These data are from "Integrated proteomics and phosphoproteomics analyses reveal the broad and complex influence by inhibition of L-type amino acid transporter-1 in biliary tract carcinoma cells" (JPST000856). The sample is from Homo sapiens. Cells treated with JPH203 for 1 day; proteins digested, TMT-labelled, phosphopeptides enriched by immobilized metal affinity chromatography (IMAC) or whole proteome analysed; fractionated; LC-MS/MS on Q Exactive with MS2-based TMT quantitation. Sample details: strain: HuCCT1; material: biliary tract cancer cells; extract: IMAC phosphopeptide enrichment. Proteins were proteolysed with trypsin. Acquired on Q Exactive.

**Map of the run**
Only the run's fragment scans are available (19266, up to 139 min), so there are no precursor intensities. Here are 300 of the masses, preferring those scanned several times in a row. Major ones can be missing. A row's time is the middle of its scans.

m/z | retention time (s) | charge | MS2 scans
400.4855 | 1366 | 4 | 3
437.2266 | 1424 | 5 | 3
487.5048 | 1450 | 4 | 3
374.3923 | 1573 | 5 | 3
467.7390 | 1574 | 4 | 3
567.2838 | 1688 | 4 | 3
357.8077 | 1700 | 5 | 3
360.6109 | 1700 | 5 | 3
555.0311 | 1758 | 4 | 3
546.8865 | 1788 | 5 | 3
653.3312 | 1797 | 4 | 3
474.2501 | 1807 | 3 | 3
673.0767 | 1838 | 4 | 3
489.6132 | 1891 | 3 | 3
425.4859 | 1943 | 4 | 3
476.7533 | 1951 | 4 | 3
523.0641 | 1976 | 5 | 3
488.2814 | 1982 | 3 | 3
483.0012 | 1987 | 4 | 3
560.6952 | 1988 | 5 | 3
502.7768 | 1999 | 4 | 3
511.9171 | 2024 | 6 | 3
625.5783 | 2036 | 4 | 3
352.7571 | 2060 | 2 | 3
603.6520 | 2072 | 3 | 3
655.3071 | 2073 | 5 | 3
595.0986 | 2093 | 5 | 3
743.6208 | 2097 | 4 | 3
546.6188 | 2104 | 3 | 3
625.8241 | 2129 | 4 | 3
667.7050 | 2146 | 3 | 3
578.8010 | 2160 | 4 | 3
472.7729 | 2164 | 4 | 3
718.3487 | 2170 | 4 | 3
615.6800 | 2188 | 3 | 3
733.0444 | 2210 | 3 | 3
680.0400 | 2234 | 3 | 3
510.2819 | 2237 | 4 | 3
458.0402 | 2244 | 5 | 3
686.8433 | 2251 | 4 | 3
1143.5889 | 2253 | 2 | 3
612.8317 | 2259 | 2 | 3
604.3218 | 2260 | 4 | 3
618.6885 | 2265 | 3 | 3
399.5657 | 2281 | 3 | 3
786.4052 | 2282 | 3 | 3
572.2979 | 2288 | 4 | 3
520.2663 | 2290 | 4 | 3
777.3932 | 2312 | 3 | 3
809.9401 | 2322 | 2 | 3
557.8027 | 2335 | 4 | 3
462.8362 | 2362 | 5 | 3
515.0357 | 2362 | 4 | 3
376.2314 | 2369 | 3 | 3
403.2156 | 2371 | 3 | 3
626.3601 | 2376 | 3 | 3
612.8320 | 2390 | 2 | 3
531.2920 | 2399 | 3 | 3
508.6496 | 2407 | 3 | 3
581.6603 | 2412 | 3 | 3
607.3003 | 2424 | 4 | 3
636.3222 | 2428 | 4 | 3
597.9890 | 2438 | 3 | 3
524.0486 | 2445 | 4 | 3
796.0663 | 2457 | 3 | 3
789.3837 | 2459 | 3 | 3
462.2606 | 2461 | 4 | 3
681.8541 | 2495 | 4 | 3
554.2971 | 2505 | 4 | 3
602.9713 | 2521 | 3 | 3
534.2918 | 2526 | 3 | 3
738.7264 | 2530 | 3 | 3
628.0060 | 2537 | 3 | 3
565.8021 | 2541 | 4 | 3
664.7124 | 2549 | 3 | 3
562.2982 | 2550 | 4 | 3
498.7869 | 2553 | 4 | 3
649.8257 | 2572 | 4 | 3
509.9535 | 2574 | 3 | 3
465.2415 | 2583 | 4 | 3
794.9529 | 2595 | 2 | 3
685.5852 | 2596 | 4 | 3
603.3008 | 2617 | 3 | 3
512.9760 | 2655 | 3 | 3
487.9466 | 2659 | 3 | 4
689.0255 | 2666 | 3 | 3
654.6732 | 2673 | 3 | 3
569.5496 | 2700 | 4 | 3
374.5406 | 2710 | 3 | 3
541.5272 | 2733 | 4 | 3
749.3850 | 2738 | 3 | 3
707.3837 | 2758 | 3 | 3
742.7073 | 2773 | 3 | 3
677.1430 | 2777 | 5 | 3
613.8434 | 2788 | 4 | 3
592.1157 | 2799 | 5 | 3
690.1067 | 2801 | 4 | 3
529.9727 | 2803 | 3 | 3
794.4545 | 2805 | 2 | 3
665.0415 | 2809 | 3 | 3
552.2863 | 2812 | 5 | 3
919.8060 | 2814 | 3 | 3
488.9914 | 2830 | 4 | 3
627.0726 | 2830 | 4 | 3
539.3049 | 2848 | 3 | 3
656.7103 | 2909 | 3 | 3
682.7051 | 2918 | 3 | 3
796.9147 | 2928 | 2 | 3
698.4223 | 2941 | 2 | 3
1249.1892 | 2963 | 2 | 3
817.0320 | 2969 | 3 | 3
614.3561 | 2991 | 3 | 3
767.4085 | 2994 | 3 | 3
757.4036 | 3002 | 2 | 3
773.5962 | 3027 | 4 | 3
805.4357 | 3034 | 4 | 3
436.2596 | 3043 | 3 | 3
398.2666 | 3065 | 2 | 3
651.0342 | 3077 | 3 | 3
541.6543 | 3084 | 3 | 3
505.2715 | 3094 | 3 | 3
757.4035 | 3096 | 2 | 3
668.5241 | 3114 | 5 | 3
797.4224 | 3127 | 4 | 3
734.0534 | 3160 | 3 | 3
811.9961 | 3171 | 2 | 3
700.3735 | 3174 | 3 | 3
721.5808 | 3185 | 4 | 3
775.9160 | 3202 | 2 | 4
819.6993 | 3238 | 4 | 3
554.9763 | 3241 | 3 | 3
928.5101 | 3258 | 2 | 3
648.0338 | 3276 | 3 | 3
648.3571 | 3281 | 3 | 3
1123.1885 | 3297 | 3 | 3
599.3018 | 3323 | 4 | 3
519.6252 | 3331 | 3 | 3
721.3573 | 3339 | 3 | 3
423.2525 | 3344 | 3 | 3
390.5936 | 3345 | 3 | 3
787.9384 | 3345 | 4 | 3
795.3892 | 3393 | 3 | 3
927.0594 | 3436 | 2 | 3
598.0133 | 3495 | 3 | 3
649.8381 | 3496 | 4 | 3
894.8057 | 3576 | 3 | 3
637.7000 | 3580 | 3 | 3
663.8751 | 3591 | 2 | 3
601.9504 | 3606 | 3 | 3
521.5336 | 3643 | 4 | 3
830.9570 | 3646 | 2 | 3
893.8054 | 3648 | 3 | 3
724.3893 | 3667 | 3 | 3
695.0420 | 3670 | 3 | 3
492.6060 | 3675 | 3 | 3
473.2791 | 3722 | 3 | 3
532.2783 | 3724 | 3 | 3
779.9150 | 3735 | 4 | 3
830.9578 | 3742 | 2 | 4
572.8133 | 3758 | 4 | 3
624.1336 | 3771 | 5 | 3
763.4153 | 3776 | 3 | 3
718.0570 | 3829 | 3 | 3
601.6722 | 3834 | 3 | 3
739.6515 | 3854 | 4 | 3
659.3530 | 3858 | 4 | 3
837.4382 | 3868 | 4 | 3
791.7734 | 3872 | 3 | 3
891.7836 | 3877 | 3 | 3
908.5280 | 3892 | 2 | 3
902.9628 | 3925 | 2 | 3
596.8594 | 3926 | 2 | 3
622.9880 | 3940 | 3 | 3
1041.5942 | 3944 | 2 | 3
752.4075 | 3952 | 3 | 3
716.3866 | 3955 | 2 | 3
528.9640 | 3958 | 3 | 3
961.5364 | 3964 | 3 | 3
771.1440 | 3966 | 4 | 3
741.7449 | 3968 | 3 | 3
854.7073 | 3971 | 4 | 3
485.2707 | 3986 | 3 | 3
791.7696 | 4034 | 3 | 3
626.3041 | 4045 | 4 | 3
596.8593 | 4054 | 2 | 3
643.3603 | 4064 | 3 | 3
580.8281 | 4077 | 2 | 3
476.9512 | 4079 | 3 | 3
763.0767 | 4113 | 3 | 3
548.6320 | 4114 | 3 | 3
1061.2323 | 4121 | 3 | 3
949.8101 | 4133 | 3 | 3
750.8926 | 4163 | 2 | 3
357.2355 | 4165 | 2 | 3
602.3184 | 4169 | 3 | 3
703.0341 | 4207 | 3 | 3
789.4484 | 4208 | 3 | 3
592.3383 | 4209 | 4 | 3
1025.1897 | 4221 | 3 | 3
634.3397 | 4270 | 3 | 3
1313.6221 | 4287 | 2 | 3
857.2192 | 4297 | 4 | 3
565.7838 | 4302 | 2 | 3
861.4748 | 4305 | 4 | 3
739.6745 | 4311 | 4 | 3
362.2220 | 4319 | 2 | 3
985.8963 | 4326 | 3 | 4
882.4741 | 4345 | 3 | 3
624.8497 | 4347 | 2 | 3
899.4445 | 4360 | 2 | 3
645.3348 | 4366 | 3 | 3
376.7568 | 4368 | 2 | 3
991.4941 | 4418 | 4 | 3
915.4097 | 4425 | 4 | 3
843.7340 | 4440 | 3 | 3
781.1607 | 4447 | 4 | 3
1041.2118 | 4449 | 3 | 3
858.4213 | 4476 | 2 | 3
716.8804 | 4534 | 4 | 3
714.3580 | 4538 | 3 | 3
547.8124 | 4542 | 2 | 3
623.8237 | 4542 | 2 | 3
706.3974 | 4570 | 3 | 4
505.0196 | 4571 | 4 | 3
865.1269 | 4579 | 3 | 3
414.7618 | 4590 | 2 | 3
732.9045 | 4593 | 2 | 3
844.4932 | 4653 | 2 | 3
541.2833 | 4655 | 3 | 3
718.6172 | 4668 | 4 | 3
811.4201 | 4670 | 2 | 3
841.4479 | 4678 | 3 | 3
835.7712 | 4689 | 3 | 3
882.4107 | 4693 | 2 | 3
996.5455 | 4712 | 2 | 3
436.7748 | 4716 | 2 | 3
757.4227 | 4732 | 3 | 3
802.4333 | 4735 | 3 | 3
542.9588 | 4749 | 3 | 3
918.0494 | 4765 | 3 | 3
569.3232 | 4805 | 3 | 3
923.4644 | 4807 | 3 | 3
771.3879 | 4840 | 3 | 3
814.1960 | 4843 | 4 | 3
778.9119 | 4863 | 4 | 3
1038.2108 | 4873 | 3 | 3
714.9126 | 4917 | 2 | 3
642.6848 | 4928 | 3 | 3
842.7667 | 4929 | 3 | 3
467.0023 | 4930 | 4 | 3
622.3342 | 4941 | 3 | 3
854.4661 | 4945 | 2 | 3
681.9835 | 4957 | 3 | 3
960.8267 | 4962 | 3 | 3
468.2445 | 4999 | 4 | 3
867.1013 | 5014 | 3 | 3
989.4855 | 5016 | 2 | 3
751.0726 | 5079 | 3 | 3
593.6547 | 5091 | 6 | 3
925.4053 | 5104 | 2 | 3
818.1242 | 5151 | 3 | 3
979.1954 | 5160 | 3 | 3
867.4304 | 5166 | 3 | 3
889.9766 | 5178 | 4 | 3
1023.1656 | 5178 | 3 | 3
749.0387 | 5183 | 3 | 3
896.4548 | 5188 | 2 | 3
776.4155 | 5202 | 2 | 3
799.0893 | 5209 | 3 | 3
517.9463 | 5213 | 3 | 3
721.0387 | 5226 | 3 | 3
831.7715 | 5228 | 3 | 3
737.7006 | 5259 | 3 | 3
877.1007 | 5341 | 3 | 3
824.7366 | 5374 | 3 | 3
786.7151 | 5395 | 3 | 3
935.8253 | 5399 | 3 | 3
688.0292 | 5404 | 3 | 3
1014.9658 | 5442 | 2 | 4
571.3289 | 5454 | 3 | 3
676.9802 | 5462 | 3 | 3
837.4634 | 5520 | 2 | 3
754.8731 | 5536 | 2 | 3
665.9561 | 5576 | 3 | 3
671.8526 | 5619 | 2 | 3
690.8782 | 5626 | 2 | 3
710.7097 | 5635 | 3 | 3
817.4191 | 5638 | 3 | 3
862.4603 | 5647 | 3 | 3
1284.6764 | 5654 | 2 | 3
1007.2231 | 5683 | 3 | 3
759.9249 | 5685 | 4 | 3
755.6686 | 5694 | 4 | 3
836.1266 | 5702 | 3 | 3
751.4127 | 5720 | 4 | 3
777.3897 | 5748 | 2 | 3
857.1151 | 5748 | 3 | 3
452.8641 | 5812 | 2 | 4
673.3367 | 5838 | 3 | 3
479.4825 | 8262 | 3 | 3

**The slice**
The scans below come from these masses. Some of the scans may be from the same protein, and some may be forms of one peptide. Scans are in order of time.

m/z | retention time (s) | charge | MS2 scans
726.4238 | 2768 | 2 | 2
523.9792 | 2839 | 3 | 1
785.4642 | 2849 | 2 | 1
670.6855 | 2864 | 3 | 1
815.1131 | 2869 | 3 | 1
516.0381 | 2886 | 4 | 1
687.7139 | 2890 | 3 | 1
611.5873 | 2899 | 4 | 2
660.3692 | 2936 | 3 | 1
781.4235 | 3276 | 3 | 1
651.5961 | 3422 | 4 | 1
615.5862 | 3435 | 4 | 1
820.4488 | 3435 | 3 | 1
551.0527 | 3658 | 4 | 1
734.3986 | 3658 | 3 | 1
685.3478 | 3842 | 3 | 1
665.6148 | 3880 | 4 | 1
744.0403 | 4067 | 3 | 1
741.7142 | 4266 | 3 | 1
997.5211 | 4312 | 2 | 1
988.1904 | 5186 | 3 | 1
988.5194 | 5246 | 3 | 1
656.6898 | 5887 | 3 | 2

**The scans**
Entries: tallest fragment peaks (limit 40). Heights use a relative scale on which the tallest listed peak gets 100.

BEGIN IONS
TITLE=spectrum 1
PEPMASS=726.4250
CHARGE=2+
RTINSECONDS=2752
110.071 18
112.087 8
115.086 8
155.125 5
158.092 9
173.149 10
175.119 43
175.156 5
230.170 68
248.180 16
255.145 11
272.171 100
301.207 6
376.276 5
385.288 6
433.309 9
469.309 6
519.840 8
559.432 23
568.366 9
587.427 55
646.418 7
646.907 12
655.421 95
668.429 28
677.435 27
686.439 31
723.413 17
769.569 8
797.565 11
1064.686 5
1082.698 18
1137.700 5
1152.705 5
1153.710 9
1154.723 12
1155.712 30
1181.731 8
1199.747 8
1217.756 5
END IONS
Assigned peaks:
112.087 → imm R-17
158.092 → y1-17
175.119 → y1
230.170 → cleaved tag
255.145 → y2-17
272.171 → y2
559.432 → a1
587.427 → b1
677.435 → prec-98^2
769.569 → a3
797.565 → b3
1082.698 → b6-98
Leading candidate: (tmt)-K(tmt)PLTTT(ph)PR (prob. 85%); (tmt)-K(tmt)PLTT(ph)TPR (prob. 5%)
Source protein: Ribosomal RNA processing protein 1 homolog B (RRP1B, Q14684)

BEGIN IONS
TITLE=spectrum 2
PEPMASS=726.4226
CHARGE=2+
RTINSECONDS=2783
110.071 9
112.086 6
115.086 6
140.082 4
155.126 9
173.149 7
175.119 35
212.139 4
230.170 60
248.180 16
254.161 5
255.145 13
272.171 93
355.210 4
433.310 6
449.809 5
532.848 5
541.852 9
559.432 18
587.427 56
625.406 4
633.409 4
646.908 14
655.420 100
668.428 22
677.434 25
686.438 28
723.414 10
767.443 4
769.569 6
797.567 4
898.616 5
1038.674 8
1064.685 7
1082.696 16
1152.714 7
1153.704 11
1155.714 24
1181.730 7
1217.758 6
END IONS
The same precursor as scan 1. Recurring here: that scan's b1, b3, y1 and y2.
Assigned peaks:
112.086 → imm R-17
175.119 → y1
230.170 → cleaved tag
254.161 → y2-18
255.145 → y2-17
272.171 → y2
355.210 → y3-98
449.809 → b4^2
541.852 → b6-98^2
559.432 → a1
587.427 → b1
677.434 → prec-98^2
767.443 → y7-98
769.569 → a3
797.567 → b3
898.616 → b4
1082.696 → b6-98
Leading candidate: (tmt)-K(tmt)PLTTT(ph)PR (prob. 98%)
Source protein: Ribosomal RNA processing protein 1 homolog B (RRP1B, Q14684)

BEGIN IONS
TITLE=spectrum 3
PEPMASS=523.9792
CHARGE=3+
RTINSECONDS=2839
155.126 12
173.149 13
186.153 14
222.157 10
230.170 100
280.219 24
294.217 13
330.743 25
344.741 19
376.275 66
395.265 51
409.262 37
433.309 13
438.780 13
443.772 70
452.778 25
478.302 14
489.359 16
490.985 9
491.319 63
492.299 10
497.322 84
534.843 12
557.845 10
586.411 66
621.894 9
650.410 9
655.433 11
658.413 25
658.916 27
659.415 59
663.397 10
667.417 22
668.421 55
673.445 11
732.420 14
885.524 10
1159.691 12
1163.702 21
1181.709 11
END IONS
Assigned peaks:
230.170 → cleaved tag
294.217 → b1^2
344.741 → b2^2
376.275 → y1
409.262 → b3^2
443.772 → b4-98^2
489.359 → y2
491.319 → prec-98^3
492.299 → b5-98^2
586.411 → y3
655.433 → y4-98
885.524 → y6-98
Leading candidate: (tmt)-K(tmt)TES(ph)PIK(tmt) (prob. 99%)
Source protein: ATPase MORC2 (MORC2, Q9Y6X9)

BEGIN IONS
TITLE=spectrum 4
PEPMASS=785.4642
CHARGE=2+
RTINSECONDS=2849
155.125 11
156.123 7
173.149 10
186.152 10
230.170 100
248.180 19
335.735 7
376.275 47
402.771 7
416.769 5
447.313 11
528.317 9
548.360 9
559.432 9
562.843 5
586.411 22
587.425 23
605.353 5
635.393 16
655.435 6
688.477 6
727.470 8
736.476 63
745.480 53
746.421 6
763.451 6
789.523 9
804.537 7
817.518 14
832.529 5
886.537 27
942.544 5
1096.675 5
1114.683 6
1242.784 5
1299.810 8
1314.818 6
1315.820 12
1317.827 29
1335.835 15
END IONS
Assigned peaks:
230.170 → cleaved tag
376.275 → y1
559.432 → a1
586.411 → y3
587.425 → b1
655.435 → y4-98
688.477 → b2
736.476 → prec-98^2
789.523 → a3
817.518 → b3
886.537 → b4-98
1096.675 → b6-98
Leading candidate: (tmt)-K(tmt)TES(ph)PIK(tmt) (prob. 99%)
Source protein: ATPase MORC2 (MORC2, Q9Y6X9)

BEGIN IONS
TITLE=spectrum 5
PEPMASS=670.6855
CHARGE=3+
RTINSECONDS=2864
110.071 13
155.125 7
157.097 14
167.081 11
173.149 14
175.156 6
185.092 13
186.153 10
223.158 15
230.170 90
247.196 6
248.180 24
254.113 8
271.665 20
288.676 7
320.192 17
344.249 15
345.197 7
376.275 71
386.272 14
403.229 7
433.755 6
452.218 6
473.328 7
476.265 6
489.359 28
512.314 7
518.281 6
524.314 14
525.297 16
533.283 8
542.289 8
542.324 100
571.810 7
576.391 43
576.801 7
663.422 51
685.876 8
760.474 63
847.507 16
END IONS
Assigned peaks:
157.097 → int. PS-28
167.081 → int. PS-18
185.092 → int. PS
230.170 → cleaved tag
271.665 → b3-98^2
320.192 → b4-98^2
376.275 → y1
386.272 → b1
452.218 → b6-18^2
476.265 → b8-98^2
489.359 → y2
533.283 → b9-98^2
542.324 → b3-98
576.391 → y3
576.801 → b10-98^2
663.422 → y4
685.876 → y12^2
760.474 → y5
847.507 → y6
Leading candidate: (tmt)-RSS(ph)PPSAGNSPSSLK(tmt) (prob. 90%); (tmt)-RS(ph)SPPSAGNSPSSLK(tmt) (prob. 10%)
Source protein: Krueppel-like factor 3 (KLF3, P57682)

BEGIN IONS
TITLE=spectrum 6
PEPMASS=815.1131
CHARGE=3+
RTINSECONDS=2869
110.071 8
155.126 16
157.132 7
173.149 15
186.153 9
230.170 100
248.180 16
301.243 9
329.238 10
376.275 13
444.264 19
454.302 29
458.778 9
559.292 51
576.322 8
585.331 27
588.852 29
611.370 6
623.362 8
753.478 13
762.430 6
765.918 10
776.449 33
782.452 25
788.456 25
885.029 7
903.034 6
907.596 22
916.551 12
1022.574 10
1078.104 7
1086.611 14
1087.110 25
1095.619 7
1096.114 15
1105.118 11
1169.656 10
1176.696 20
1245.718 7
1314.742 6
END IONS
Assigned peaks:
230.170 → cleaved tag
301.243 → a1
329.238 → b1
376.275 → y1
444.264 → b2
454.302 → y4^2
458.778 → b4^2
559.292 → b3
585.331 → b7-98^2
588.852 → y7^2
623.362 → y8-98^2
782.452 → prec-98^3
907.596 → y4
916.551 → b4
1169.656 → b7-98
1176.696 → y7
1245.718 → y8-98
Leading candidate: (tmt)-VDDK(tmt)PSS(ph)PGDSSK(tmt)K(tmt) (prob. 99%)
Source protein: Chromobox protein homolog 8 (CBX8, Q9HC52)

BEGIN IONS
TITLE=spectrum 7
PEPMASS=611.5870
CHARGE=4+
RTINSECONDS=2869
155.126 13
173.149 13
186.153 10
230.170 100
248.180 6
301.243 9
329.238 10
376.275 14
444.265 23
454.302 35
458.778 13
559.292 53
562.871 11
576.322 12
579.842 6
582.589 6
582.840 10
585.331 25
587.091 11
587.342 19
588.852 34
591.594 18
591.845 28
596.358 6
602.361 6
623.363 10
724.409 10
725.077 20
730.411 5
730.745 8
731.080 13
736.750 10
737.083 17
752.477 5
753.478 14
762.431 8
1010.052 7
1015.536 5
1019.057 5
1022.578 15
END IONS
Same neutral mass as scan 6, at another charge and at about the same time. Shared peaks include scan 6's b1, b2, b3, b4^2, y1, y4^2 and y7^2.
Assigned peaks:
230.170 → cleaved tag
301.243 → a1
329.238 → b1
376.275 → y1
444.265 → b2
454.302 → y4^2
458.778 → b4^2
559.292 → b3
579.842 → y7-18^2
585.331 → b7-98^2
587.091 → prec-98^4
587.342 → prec-98^4 iso1
588.852 → y7^2
623.363 → y8-98^2
Leading candidate: (tmt)-VDDK(tmt)PSS(ph)PGDSSK(tmt)K(tmt) (prob. 95%)
Source protein: Chromobox protein homolog 8 (CBX8, Q9HC52)

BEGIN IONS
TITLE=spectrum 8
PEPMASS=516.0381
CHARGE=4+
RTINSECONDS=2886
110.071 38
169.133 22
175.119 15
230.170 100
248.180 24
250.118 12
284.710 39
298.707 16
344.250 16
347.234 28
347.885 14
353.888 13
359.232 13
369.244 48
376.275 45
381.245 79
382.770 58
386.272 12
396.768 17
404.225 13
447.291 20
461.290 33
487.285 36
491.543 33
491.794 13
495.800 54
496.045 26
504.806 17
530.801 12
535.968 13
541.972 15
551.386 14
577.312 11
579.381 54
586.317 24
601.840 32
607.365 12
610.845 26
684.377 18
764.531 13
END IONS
Assigned peaks:
230.170 → cleaved tag
298.707 → b3^2
347.234 → b4^2
376.275 → y1
381.245 → y4^2
386.272 → b1
396.768 → b5^2
461.290 → b6^2
487.285 → y6^2
491.543 → prec-98^4
491.794 → prec-98^4 iso1
495.800 → b7-98^2
579.381 → b3-17
586.317 → y8-98^2
601.840 → b9-98^2
684.377 → y10-98^2
Leading candidate: (tmt)-RPLPVES(ph)PDTQRK(tmt) (prob. 99%)
Source protein: Krueppel-like factor 3 (KLF3, P57682)

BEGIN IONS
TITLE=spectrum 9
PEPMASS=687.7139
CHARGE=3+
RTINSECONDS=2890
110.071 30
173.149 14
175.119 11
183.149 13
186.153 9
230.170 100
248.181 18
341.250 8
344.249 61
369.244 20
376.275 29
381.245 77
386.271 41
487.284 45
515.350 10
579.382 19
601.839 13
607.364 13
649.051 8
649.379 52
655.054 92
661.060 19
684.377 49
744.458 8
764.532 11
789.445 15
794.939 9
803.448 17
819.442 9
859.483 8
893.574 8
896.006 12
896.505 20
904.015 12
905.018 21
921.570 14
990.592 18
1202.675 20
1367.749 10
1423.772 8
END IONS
The same neutral mass as scan 8, at another charge and at about the same time. The peaks in common include scan 8's b1, y1, y4^2 and y6^2.
Assigned peaks:
230.170 → cleaved tag
376.275 → y1
381.245 → y4^2
386.271 → b1
487.284 → y6^2
515.350 → y2-17
579.382 → b3-17
601.839 → b9-98^2
655.054 → prec-98^3
684.377 → y10-98^2
744.458 → y4-17
789.445 → y12-98^2
859.483 → y5-17
893.574 → a6
921.570 → b6
990.592 → b7-98
1202.675 → b9-98
1367.749 → y10-98
Leading candidate: (tmt)-RPLPVES(ph)PDTQRK(tmt) (prob. 99%)
Source protein: Krueppel-like factor 3 (KLF3, P57682)

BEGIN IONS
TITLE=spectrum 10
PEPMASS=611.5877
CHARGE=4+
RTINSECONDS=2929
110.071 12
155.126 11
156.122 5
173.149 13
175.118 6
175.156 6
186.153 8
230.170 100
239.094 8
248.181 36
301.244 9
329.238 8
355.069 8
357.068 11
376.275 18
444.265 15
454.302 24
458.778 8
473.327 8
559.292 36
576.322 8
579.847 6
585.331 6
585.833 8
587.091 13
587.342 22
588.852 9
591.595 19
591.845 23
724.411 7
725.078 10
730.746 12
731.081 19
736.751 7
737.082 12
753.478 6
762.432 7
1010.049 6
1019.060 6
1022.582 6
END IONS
The same precursor as scan 7. Shared peaks include that scan's b1, b2, b3, b4^2, y1, y4^2 and y7^2.
Assigned peaks:
230.170 → cleaved tag
301.244 → a1
329.238 → b1
376.275 → y1
444.265 → b2
454.302 → y4^2
458.778 → b4^2
559.292 → b3
579.847 → y7-18^2
585.331 → b7-98^2
585.833 → b7-98^2 iso1
587.091 → prec-98^4
587.342 → prec-98^4 iso1
588.852 → y7^2
Leading candidate: (tmt)-VDDK(tmt)PSS(ph)PGDSSK(tmt)K(tmt) (prob. 80%); (tmt)-VDDK(tmt)PS(ph)SPGDSSK(tmt)K(tmt) (prob. 15%)
Source protein: Chromobox protein homolog 8 (CBX8, Q9HC52)

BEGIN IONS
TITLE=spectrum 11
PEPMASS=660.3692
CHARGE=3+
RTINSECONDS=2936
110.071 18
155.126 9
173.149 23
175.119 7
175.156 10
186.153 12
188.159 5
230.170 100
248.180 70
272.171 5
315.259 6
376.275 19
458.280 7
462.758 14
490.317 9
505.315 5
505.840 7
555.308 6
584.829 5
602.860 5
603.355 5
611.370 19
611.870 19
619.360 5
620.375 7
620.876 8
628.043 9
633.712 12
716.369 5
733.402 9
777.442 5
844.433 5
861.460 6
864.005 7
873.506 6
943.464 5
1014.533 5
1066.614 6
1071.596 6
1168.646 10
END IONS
Assigned peaks:
230.170 → cleaved tag
376.275 → y1
505.315 → y2
584.829 → y8^2
619.360 → y3
716.369 → y4-17
733.402 → y4
844.433 → y5-17
861.460 → y5
1071.596 → y7
1168.646 → y8
Leading candidate: (tmt)-S(ph)GK(tmt)PPLQNNEK(tmt) (prob. 99%)
Source protein: ATP-binding cassette sub-family D member 3 (ABCD3, P28288)

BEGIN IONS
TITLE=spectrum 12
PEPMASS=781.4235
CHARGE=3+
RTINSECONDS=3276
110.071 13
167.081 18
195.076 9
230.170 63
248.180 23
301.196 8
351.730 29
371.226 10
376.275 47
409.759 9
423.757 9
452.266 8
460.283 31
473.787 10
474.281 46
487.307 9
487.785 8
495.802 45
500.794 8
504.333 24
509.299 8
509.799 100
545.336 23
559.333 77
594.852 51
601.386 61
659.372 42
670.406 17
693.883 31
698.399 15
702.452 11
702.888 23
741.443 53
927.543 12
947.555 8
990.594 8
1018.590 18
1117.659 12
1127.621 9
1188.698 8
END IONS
Assigned peaks: nothing assigned
Leading candidate: none found

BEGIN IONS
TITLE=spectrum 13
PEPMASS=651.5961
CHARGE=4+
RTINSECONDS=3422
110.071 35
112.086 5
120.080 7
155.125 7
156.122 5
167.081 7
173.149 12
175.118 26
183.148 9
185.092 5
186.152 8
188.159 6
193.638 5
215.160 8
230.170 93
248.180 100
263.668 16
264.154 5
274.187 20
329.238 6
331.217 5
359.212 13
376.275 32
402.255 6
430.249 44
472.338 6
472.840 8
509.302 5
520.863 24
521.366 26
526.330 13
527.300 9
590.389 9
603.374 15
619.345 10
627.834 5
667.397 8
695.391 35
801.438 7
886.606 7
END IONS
Assigned peaks:
112.086 → imm R-17
193.638 → b1^2
230.170 → cleaved tag
263.668 → b3-98^2
376.275 → y1
472.338 → y4^2
520.863 → y5^2
521.366 → y5^2 iso1
526.330 → b3-98
Leading candidate: (tmt)-RAS(ph)PGLSM(ox)PSSS(ph)PPIK(tmt)K(tmt) (prob. 40%); (tmt)-RAS(ph)PGLS(ph)M(ox)PSSSPPIK(tmt)K(tmt) (prob. 20%); (tmt)-RAS(ph)PGLSM(ox)PS(ph)SSPPIK(tmt)K(tmt) (prob. 15%); (tmt)-RAS(ph)PGLSM(ox)PSS(ph)SPPIK(tmt)K(tmt) (prob. 10%)
Source protein: Krueppel-like factor 3 (KLF3, P57682)

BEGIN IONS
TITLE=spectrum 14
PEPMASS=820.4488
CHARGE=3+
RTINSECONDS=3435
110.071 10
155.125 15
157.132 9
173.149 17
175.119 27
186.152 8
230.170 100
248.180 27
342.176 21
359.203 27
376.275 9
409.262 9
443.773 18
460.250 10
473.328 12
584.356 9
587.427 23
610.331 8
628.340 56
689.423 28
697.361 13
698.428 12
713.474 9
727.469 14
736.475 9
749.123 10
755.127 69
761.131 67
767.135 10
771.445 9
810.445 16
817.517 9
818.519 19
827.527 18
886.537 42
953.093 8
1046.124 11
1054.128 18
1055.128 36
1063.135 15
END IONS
Assigned peaks:
175.119 → y1
230.170 → cleaved tag
342.176 → y3-17
359.203 → y3
409.262 → b3^2
443.773 → b4-98^2
460.250 → y4
584.356 → y9-98^2
587.427 → b1
610.331 → y6-18
628.340 → y6
689.423 → y11-98^2
697.361 → y7-98
727.469 → b7-98^2
810.445 → y8-98
817.517 → b3
886.537 → b4-98
Leading candidate: (tmt)-K(tmt)TES(ph)PIK(tmt)LS(ph)PATPSR (prob. 98%)
Source protein: ATPase MORC2 (MORC2, Q9Y6X9)

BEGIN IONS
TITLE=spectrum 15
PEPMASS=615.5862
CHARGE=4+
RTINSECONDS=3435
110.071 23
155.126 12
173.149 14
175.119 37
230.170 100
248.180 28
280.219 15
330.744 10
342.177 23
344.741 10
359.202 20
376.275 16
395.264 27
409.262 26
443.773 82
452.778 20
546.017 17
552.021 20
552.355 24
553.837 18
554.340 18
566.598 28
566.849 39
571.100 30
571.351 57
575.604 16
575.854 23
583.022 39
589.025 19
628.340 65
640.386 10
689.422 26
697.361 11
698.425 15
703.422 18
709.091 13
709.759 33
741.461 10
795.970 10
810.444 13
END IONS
Same neutral mass as scan 14, in a different charge state and at about the same time. Recurring here: scan 14's b3^2, y1, y3 and y6.
Assigned peaks:
175.119 → y1
230.170 → cleaved tag
342.177 → y3-17
344.741 → b2^2
359.202 → y3
409.262 → b3^2
443.773 → b4-98^2
628.340 → y6
689.422 → y11-98^2
697.361 → y7-98
810.444 → y8-98
Leading candidate: (tmt)-K(tmt)TES(ph)PIK(tmt)LS(ph)PATPSR (prob. 98%)
Source protein: ATPase MORC2 (MORC2, Q9Y6X9)

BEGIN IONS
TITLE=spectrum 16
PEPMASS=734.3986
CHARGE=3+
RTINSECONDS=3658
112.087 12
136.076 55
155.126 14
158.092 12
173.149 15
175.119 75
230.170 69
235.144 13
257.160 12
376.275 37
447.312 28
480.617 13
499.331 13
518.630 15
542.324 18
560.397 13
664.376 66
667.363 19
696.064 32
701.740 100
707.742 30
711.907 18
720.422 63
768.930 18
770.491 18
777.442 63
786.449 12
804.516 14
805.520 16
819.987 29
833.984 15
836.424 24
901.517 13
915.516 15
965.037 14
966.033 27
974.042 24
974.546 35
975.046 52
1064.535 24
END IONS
Assigned peaks:
112.087 → imm R-17
136.076 → imm Y
158.092 → y1-17
175.119 → y1
230.170 → cleaved tag
257.160 → y2-17
664.376 → y5
667.363 → y11^2
701.740 → prec-98^3
720.422 → b9-98^2
770.491 → b3-98
777.442 → b10-98^2
833.984 → b11-98^2
836.424 → y7
915.516 → b12-98^2
1064.535 → y9
Leading candidate: (tmt)-K(tmt)NS(ph)LRVEGDNIYVR (prob. 99%)
Source protein: Band 4.1-like protein 2 (EPB41L2, O43491)

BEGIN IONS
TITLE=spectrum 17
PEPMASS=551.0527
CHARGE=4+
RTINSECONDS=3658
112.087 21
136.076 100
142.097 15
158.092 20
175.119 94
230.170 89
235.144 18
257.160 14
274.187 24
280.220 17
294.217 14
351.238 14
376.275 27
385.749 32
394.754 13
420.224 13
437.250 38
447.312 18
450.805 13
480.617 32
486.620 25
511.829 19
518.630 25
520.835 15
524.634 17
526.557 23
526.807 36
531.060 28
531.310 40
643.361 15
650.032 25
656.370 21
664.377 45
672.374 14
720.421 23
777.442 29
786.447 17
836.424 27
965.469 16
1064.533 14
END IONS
Same neutral mass as scan 16, at another charge and at about the same time. The peaks in common include scan 16's y1, y5, y7 and y9.
Assigned peaks:
112.087 → imm R-17
136.076 → imm Y
158.092 → y1-17
175.119 → y1
230.170 → cleaved tag
257.160 → y2-17
274.187 → y2
294.217 → b1^2
351.238 → b2^2
385.749 → b3-98^2
420.224 → y3-17
437.250 → y3
526.557 → prec-98^4
526.807 → prec-98^4 iso1
664.377 → y5
720.421 → b9-98^2
777.442 → b10-98^2
836.424 → y7
965.469 → y8
1064.533 → y9
Leading candidate: (tmt)-K(tmt)NS(ph)LRVEGDNIYVR (prob. 99%)
Source protein: Band 4.1-like protein 2 (EPB41L2, O43491)

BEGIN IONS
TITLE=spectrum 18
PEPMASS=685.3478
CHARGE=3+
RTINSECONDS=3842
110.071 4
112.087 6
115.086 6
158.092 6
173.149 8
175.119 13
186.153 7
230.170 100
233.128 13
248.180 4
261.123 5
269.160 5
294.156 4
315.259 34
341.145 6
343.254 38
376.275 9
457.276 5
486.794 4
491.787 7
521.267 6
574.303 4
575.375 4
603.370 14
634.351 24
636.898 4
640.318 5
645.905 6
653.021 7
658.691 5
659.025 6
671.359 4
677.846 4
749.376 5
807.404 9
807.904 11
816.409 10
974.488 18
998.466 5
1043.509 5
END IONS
Assigned peaks:
112.087 → imm R-17
158.092 → y1-17
175.119 → y1
230.170 → cleaved tag
233.128 → int. PY-28
261.123 → int. PY
315.259 → a1
341.145 → int. PQD
343.254 → b1
457.276 → b6^2
491.787 → b7-98^2
521.267 → y5
575.375 → a3
603.370 → b3
634.351 → y6
749.376 → y7
807.404 → y15-98^2
807.904 → y15-98^2 iso1
974.488 → y9
1043.509 → y10-98
Leading candidate: (tmt)-IPYPGRS(ph)PQDLASTSR (prob. 99%)
Source protein: Chromobox protein homolog 8 (CBX8, Q9HC52)

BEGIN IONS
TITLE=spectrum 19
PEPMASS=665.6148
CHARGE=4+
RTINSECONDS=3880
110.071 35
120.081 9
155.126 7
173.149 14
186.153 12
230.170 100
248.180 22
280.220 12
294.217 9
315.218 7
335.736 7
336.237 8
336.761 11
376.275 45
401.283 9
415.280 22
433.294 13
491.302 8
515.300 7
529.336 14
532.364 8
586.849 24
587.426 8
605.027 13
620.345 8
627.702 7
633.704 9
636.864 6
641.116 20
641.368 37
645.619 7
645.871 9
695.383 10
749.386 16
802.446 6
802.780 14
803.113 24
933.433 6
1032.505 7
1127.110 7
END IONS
Assigned peaks: nothing assigned
Leading candidate: unidentified

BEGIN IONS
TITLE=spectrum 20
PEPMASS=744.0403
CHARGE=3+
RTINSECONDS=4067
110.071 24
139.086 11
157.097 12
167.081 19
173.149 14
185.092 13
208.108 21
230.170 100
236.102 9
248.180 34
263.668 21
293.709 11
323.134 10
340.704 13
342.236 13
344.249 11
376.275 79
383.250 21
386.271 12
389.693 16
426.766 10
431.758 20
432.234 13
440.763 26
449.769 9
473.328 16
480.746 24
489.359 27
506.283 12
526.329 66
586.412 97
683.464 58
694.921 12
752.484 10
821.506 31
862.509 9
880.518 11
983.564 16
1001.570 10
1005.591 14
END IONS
Assigned peaks:
157.097 → int. PS-28
167.081 → int. PS-18
185.092 → int. PS
230.170 → cleaved tag
263.668 → b3-98^2
293.709 → y3^2
340.704 → b5-98^2
342.236 → y4^2
376.275 → y1
386.271 → b1
389.693 → b5^2
440.763 → b7-98^2
480.746 → b7-18^2
489.359 → y2
506.283 → b8-98^2
526.329 → b3-98
586.412 → y3
683.464 → y4
752.484 → y5-98
880.518 → b7-98
Leading candidate: (tmt)-RAS(ph)PGLSMPSSS(ph)PPIK(tmt) (prob. 85%); (tmt)-RAS(ph)PGLSMPSS(ph)SPPIK(tmt) (prob. 10%); (tmt)-RAS(ph)PGLSMPS(ph)SSPPIK(tmt) (prob. 5%)
Source protein: Krueppel-like factor 3 (KLF3, P57682)

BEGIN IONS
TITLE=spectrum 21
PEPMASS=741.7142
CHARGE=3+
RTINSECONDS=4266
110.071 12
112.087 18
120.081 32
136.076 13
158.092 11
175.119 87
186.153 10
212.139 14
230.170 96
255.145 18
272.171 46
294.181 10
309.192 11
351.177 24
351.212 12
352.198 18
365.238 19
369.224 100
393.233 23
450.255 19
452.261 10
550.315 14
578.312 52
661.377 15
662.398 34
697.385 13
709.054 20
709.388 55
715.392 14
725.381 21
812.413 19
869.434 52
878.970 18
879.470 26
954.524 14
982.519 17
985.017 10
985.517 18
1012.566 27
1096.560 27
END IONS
Assigned peaks:
112.087 → imm R-17
120.081 → imm F
136.076 → imm Y
158.092 → y1-17
175.119 → y1
230.170 → cleaved tag
255.145 → y2-17
272.171 → y2
351.212 → y3-18
352.198 → y3-17
365.238 → a1
369.224 → y3
393.233 → b1
450.255 → b2
452.261 → y4-98
550.315 → a3
578.312 → b3
662.398 → y6-98
697.385 → a4
709.054 → prec-98^3
725.381 → b4
812.413 → b5
869.434 → b6
878.970 → b15-98^2
879.470 → b15-98^2 iso1
954.524 → a7
982.519 → b7
1096.560 → b8
Leading candidate: (tmt)-YGQFSGLNPGGRPIT(ph)PPR (prob. 99%)
Source protein: Serine/threonine-protein phosphatase PP1-alpha catalytic subunit (PPP1CA, P62136)

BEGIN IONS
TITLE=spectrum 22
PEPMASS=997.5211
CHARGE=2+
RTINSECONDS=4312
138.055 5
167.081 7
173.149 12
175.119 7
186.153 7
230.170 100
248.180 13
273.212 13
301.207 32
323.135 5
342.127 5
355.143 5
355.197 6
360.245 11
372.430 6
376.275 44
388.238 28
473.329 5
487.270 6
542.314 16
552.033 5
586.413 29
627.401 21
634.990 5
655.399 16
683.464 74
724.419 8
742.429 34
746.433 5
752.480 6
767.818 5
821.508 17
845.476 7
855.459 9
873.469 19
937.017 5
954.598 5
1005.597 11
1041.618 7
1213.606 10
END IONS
Compared with scan 20, this peptide measures about 236.07 Da lighter. Recurring here: scan 20's y1, y3 and y4.
Assigned peaks:
230.170 → cleaved tag
273.212 → a1
301.207 → b1
355.197 → int. SPGL
360.245 → a2
376.275 → y1
388.238 → b2
542.314 → b4
586.413 → y3
627.401 → a5
655.399 → b5
683.464 → y4
724.419 → b6-18
742.429 → b6
752.480 → y5-98
845.476 → a7
855.459 → b7-18
873.469 → b7
1213.606 → b11-98
Leading candidate: (tmt)-ASPGLSMPSSS(ph)PPIK(tmt) (prob. 90%); (tmt)-ASPGLSMPS(ph)SSPPIK(tmt) (prob. 5%)
Source protein: Krueppel-like factor 3 (KLF3, P57682)

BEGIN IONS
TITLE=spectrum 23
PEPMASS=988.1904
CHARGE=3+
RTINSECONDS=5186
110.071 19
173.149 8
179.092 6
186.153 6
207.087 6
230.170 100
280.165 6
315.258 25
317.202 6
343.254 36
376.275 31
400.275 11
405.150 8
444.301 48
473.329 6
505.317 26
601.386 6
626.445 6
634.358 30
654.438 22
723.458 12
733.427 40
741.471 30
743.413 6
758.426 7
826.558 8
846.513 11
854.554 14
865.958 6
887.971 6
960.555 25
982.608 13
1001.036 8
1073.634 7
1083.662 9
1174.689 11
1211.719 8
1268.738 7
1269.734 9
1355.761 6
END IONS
Assigned peaks:
110.071 → imm H
230.170 → cleaved tag
315.258 → a1
343.254 → b1
376.275 → y1
444.301 → b2
505.317 → y2
626.445 → a4
634.358 → y3
654.438 → b4
723.458 → b5-18
733.427 → y4
741.471 → b5
826.558 → a6
846.513 → y5
854.554 → b6
960.555 → y6
982.608 → b7
1073.634 → y7
1083.662 → b8
1174.689 → y8
1211.719 → b9
1268.738 → b10
1269.734 → b10 iso1
1355.761 → b11
Leading candidate: (tmt)-ITPLSLQTQGSS(ph)HETLNIVEEK(tmt) (prob. 75%); (tmt)-ITPLSLQTQGS(ph)SHETLNIVEEK(tmt) (prob. 20%)
Source protein: Band 4.1-like protein 2 (EPB41L2, O43491)

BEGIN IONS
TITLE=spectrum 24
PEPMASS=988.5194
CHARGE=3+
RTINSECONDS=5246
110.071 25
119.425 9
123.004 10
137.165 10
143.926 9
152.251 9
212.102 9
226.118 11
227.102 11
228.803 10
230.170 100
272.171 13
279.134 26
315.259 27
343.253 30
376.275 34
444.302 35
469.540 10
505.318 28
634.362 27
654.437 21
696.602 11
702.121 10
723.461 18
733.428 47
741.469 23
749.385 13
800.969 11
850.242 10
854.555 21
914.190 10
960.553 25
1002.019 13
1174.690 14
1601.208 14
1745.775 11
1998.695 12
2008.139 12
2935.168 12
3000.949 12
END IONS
Assigned peaks:
110.071 → imm H
230.170 → cleaved tag
315.259 → a1
343.253 → b1
376.275 → y1
444.302 → b2
505.318 → y2
634.362 → y3
654.437 → b4
723.461 → b5-18
733.428 → y4
741.469 → b5
854.555 → b6
960.553 → y6
1174.690 → y8
Leading candidate: (tmt)-ITPLSLQTQGSS(ph)HETLNIVEEK(tmt) via the M+1 peak (prob. 35%); (tmt)-ITPLSLQT(ph)QGSSHETLNIVEEK(tmt) via the M+1 peak (prob. 30%); (tmt)-ITPLSLQTQGS(ph)SHETLNIVEEK(tmt) via the M+1 peak (prob. 30%)
Source protein: Band 4.1-like protein 2 (EPB41L2, O43491)

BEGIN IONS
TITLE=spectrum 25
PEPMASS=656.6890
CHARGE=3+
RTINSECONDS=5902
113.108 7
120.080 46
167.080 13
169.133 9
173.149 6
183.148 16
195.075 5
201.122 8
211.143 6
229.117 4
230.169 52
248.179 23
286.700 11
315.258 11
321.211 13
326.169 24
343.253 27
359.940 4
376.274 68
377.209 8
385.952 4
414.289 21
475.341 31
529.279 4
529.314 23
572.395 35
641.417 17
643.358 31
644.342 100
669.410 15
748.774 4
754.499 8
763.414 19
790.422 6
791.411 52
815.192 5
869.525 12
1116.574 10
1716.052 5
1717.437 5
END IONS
Assigned peaks:
120.080 → imm F
183.148 → int. PL-28
201.122 → int. LD-28
211.143 → int. PL
229.117 → int. LD
230.169 → cleaved tag
286.700 → y3^2
315.258 → a1
321.211 → y4-98^2
326.169 → int. PLD
343.253 → b1
376.274 → y1
414.289 → b2
475.341 → y2
529.314 → b3
572.395 → y3
641.417 → y4-98
644.342 → b4
754.499 → y5-98
763.414 → a5
791.411 → b5
869.525 → y6-98
1116.574 → b8
Leading candidate: (tmt)-LAN(deam)DFPLDLS(ph)PVK(tmt) (prob. 90%)
Source protein: Zinc finger protein 462 (ZNF462, Q96JM2)

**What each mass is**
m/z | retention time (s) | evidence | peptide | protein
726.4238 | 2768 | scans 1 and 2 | (tmt)-K(tmt)PLTTT(ph)PR | RRP1B
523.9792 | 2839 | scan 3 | (tmt)-K(tmt)TES(ph)PIK(tmt) | MORC2
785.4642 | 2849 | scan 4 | (tmt)-K(tmt)TES(ph)PIK(tmt) | MORC2
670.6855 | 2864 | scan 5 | (tmt)-RSS(ph)PPSAGNSPSSLK(tmt) (site uncertain) | KLF3
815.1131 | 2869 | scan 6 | (tmt)-VDDK(tmt)PSS(ph)PGDSSK(tmt)K(tmt) | CBX8
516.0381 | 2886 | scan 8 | (tmt)-RPLPVES(ph)PDTQRK(tmt) | KLF3
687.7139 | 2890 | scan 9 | (tmt)-RPLPVES(ph)PDTQRK(tmt) | KLF3
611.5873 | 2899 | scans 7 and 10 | (tmt)-VDDK(tmt)PSS(ph)PGDSSK(tmt)K(tmt) | CBX8
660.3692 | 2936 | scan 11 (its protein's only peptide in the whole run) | (tmt)-S(ph)GK(tmt)PPLQNNEK(tmt) | ABCD3 (rests on one peptide)
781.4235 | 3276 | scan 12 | no label | -
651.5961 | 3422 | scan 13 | (tmt)-RAS(ph)PGLSM(ox)PSSS(ph)PPIK(tmt)K(tmt) (site uncertain) | KLF3
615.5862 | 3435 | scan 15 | (tmt)-K(tmt)TES(ph)PIK(tmt)LS(ph)PATPSR | MORC2
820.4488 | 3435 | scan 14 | (tmt)-K(tmt)TES(ph)PIK(tmt)LS(ph)PATPSR | MORC2
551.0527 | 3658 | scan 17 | (tmt)-K(tmt)NS(ph)LRVEGDNIYVR | EPB41L2
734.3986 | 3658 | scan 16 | (tmt)-K(tmt)NS(ph)LRVEGDNIYVR | EPB41L2
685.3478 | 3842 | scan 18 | (tmt)-IPYPGRS(ph)PQDLASTSR | CBX8
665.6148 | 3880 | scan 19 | no label | -
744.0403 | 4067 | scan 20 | (tmt)-RAS(ph)PGLSMPSSS(ph)PPIK(tmt) (site uncertain) | KLF3
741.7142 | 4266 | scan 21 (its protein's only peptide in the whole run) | (tmt)-YGQFSGLNPGGRPIT(ph)PPR | PPP1CA (rests on one peptide)
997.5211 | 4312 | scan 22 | (tmt)-ASPGLSMPSSS(ph)PPIK(tmt) (site uncertain) | KLF3
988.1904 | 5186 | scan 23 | (tmt)-ITPLSLQTQGSS(ph)HETLNIVEEK(tmt) (site uncertain) | EPB41L2
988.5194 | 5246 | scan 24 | (tmt)-ITPLSLQTQGSS(ph)HETLNIVEEK(tmt) via the M+1 peak (site uncertain) | EPB41L2
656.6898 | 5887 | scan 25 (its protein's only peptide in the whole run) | (tmt)-LAN(deam)DFPLDLS(ph)PVK(tmt) | ZNF462 (rests on one peptide)

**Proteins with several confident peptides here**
- Scans 3, 4, 14 and 15: 2 peptides of ATPase MORC2 (MORC2, Q9Y6X9). These scans cover residues 722-736 of its 1032 residues.
- Scans 5, 8, 9, 13, 20 and 22: 5 peptides of Krueppel-like factor 3 (KLF3, P57682). These scans cover residues 69-83, 90-106 and 244-256 of its 345 residues.
- Scans 6, 7, 10 and 18: 2 peptides of Chromobox protein homolog 8 (CBX8, Q9HC52). These scans cover residues 104-119 and 185-198 of its 389 residues.
- Scans 16, 17, 23 and 24: 2 peptides of Band 4.1-like protein 2 (EPB41L2, O43491). These scans cover residues 612-625 and 672-693 of its 1005 residues.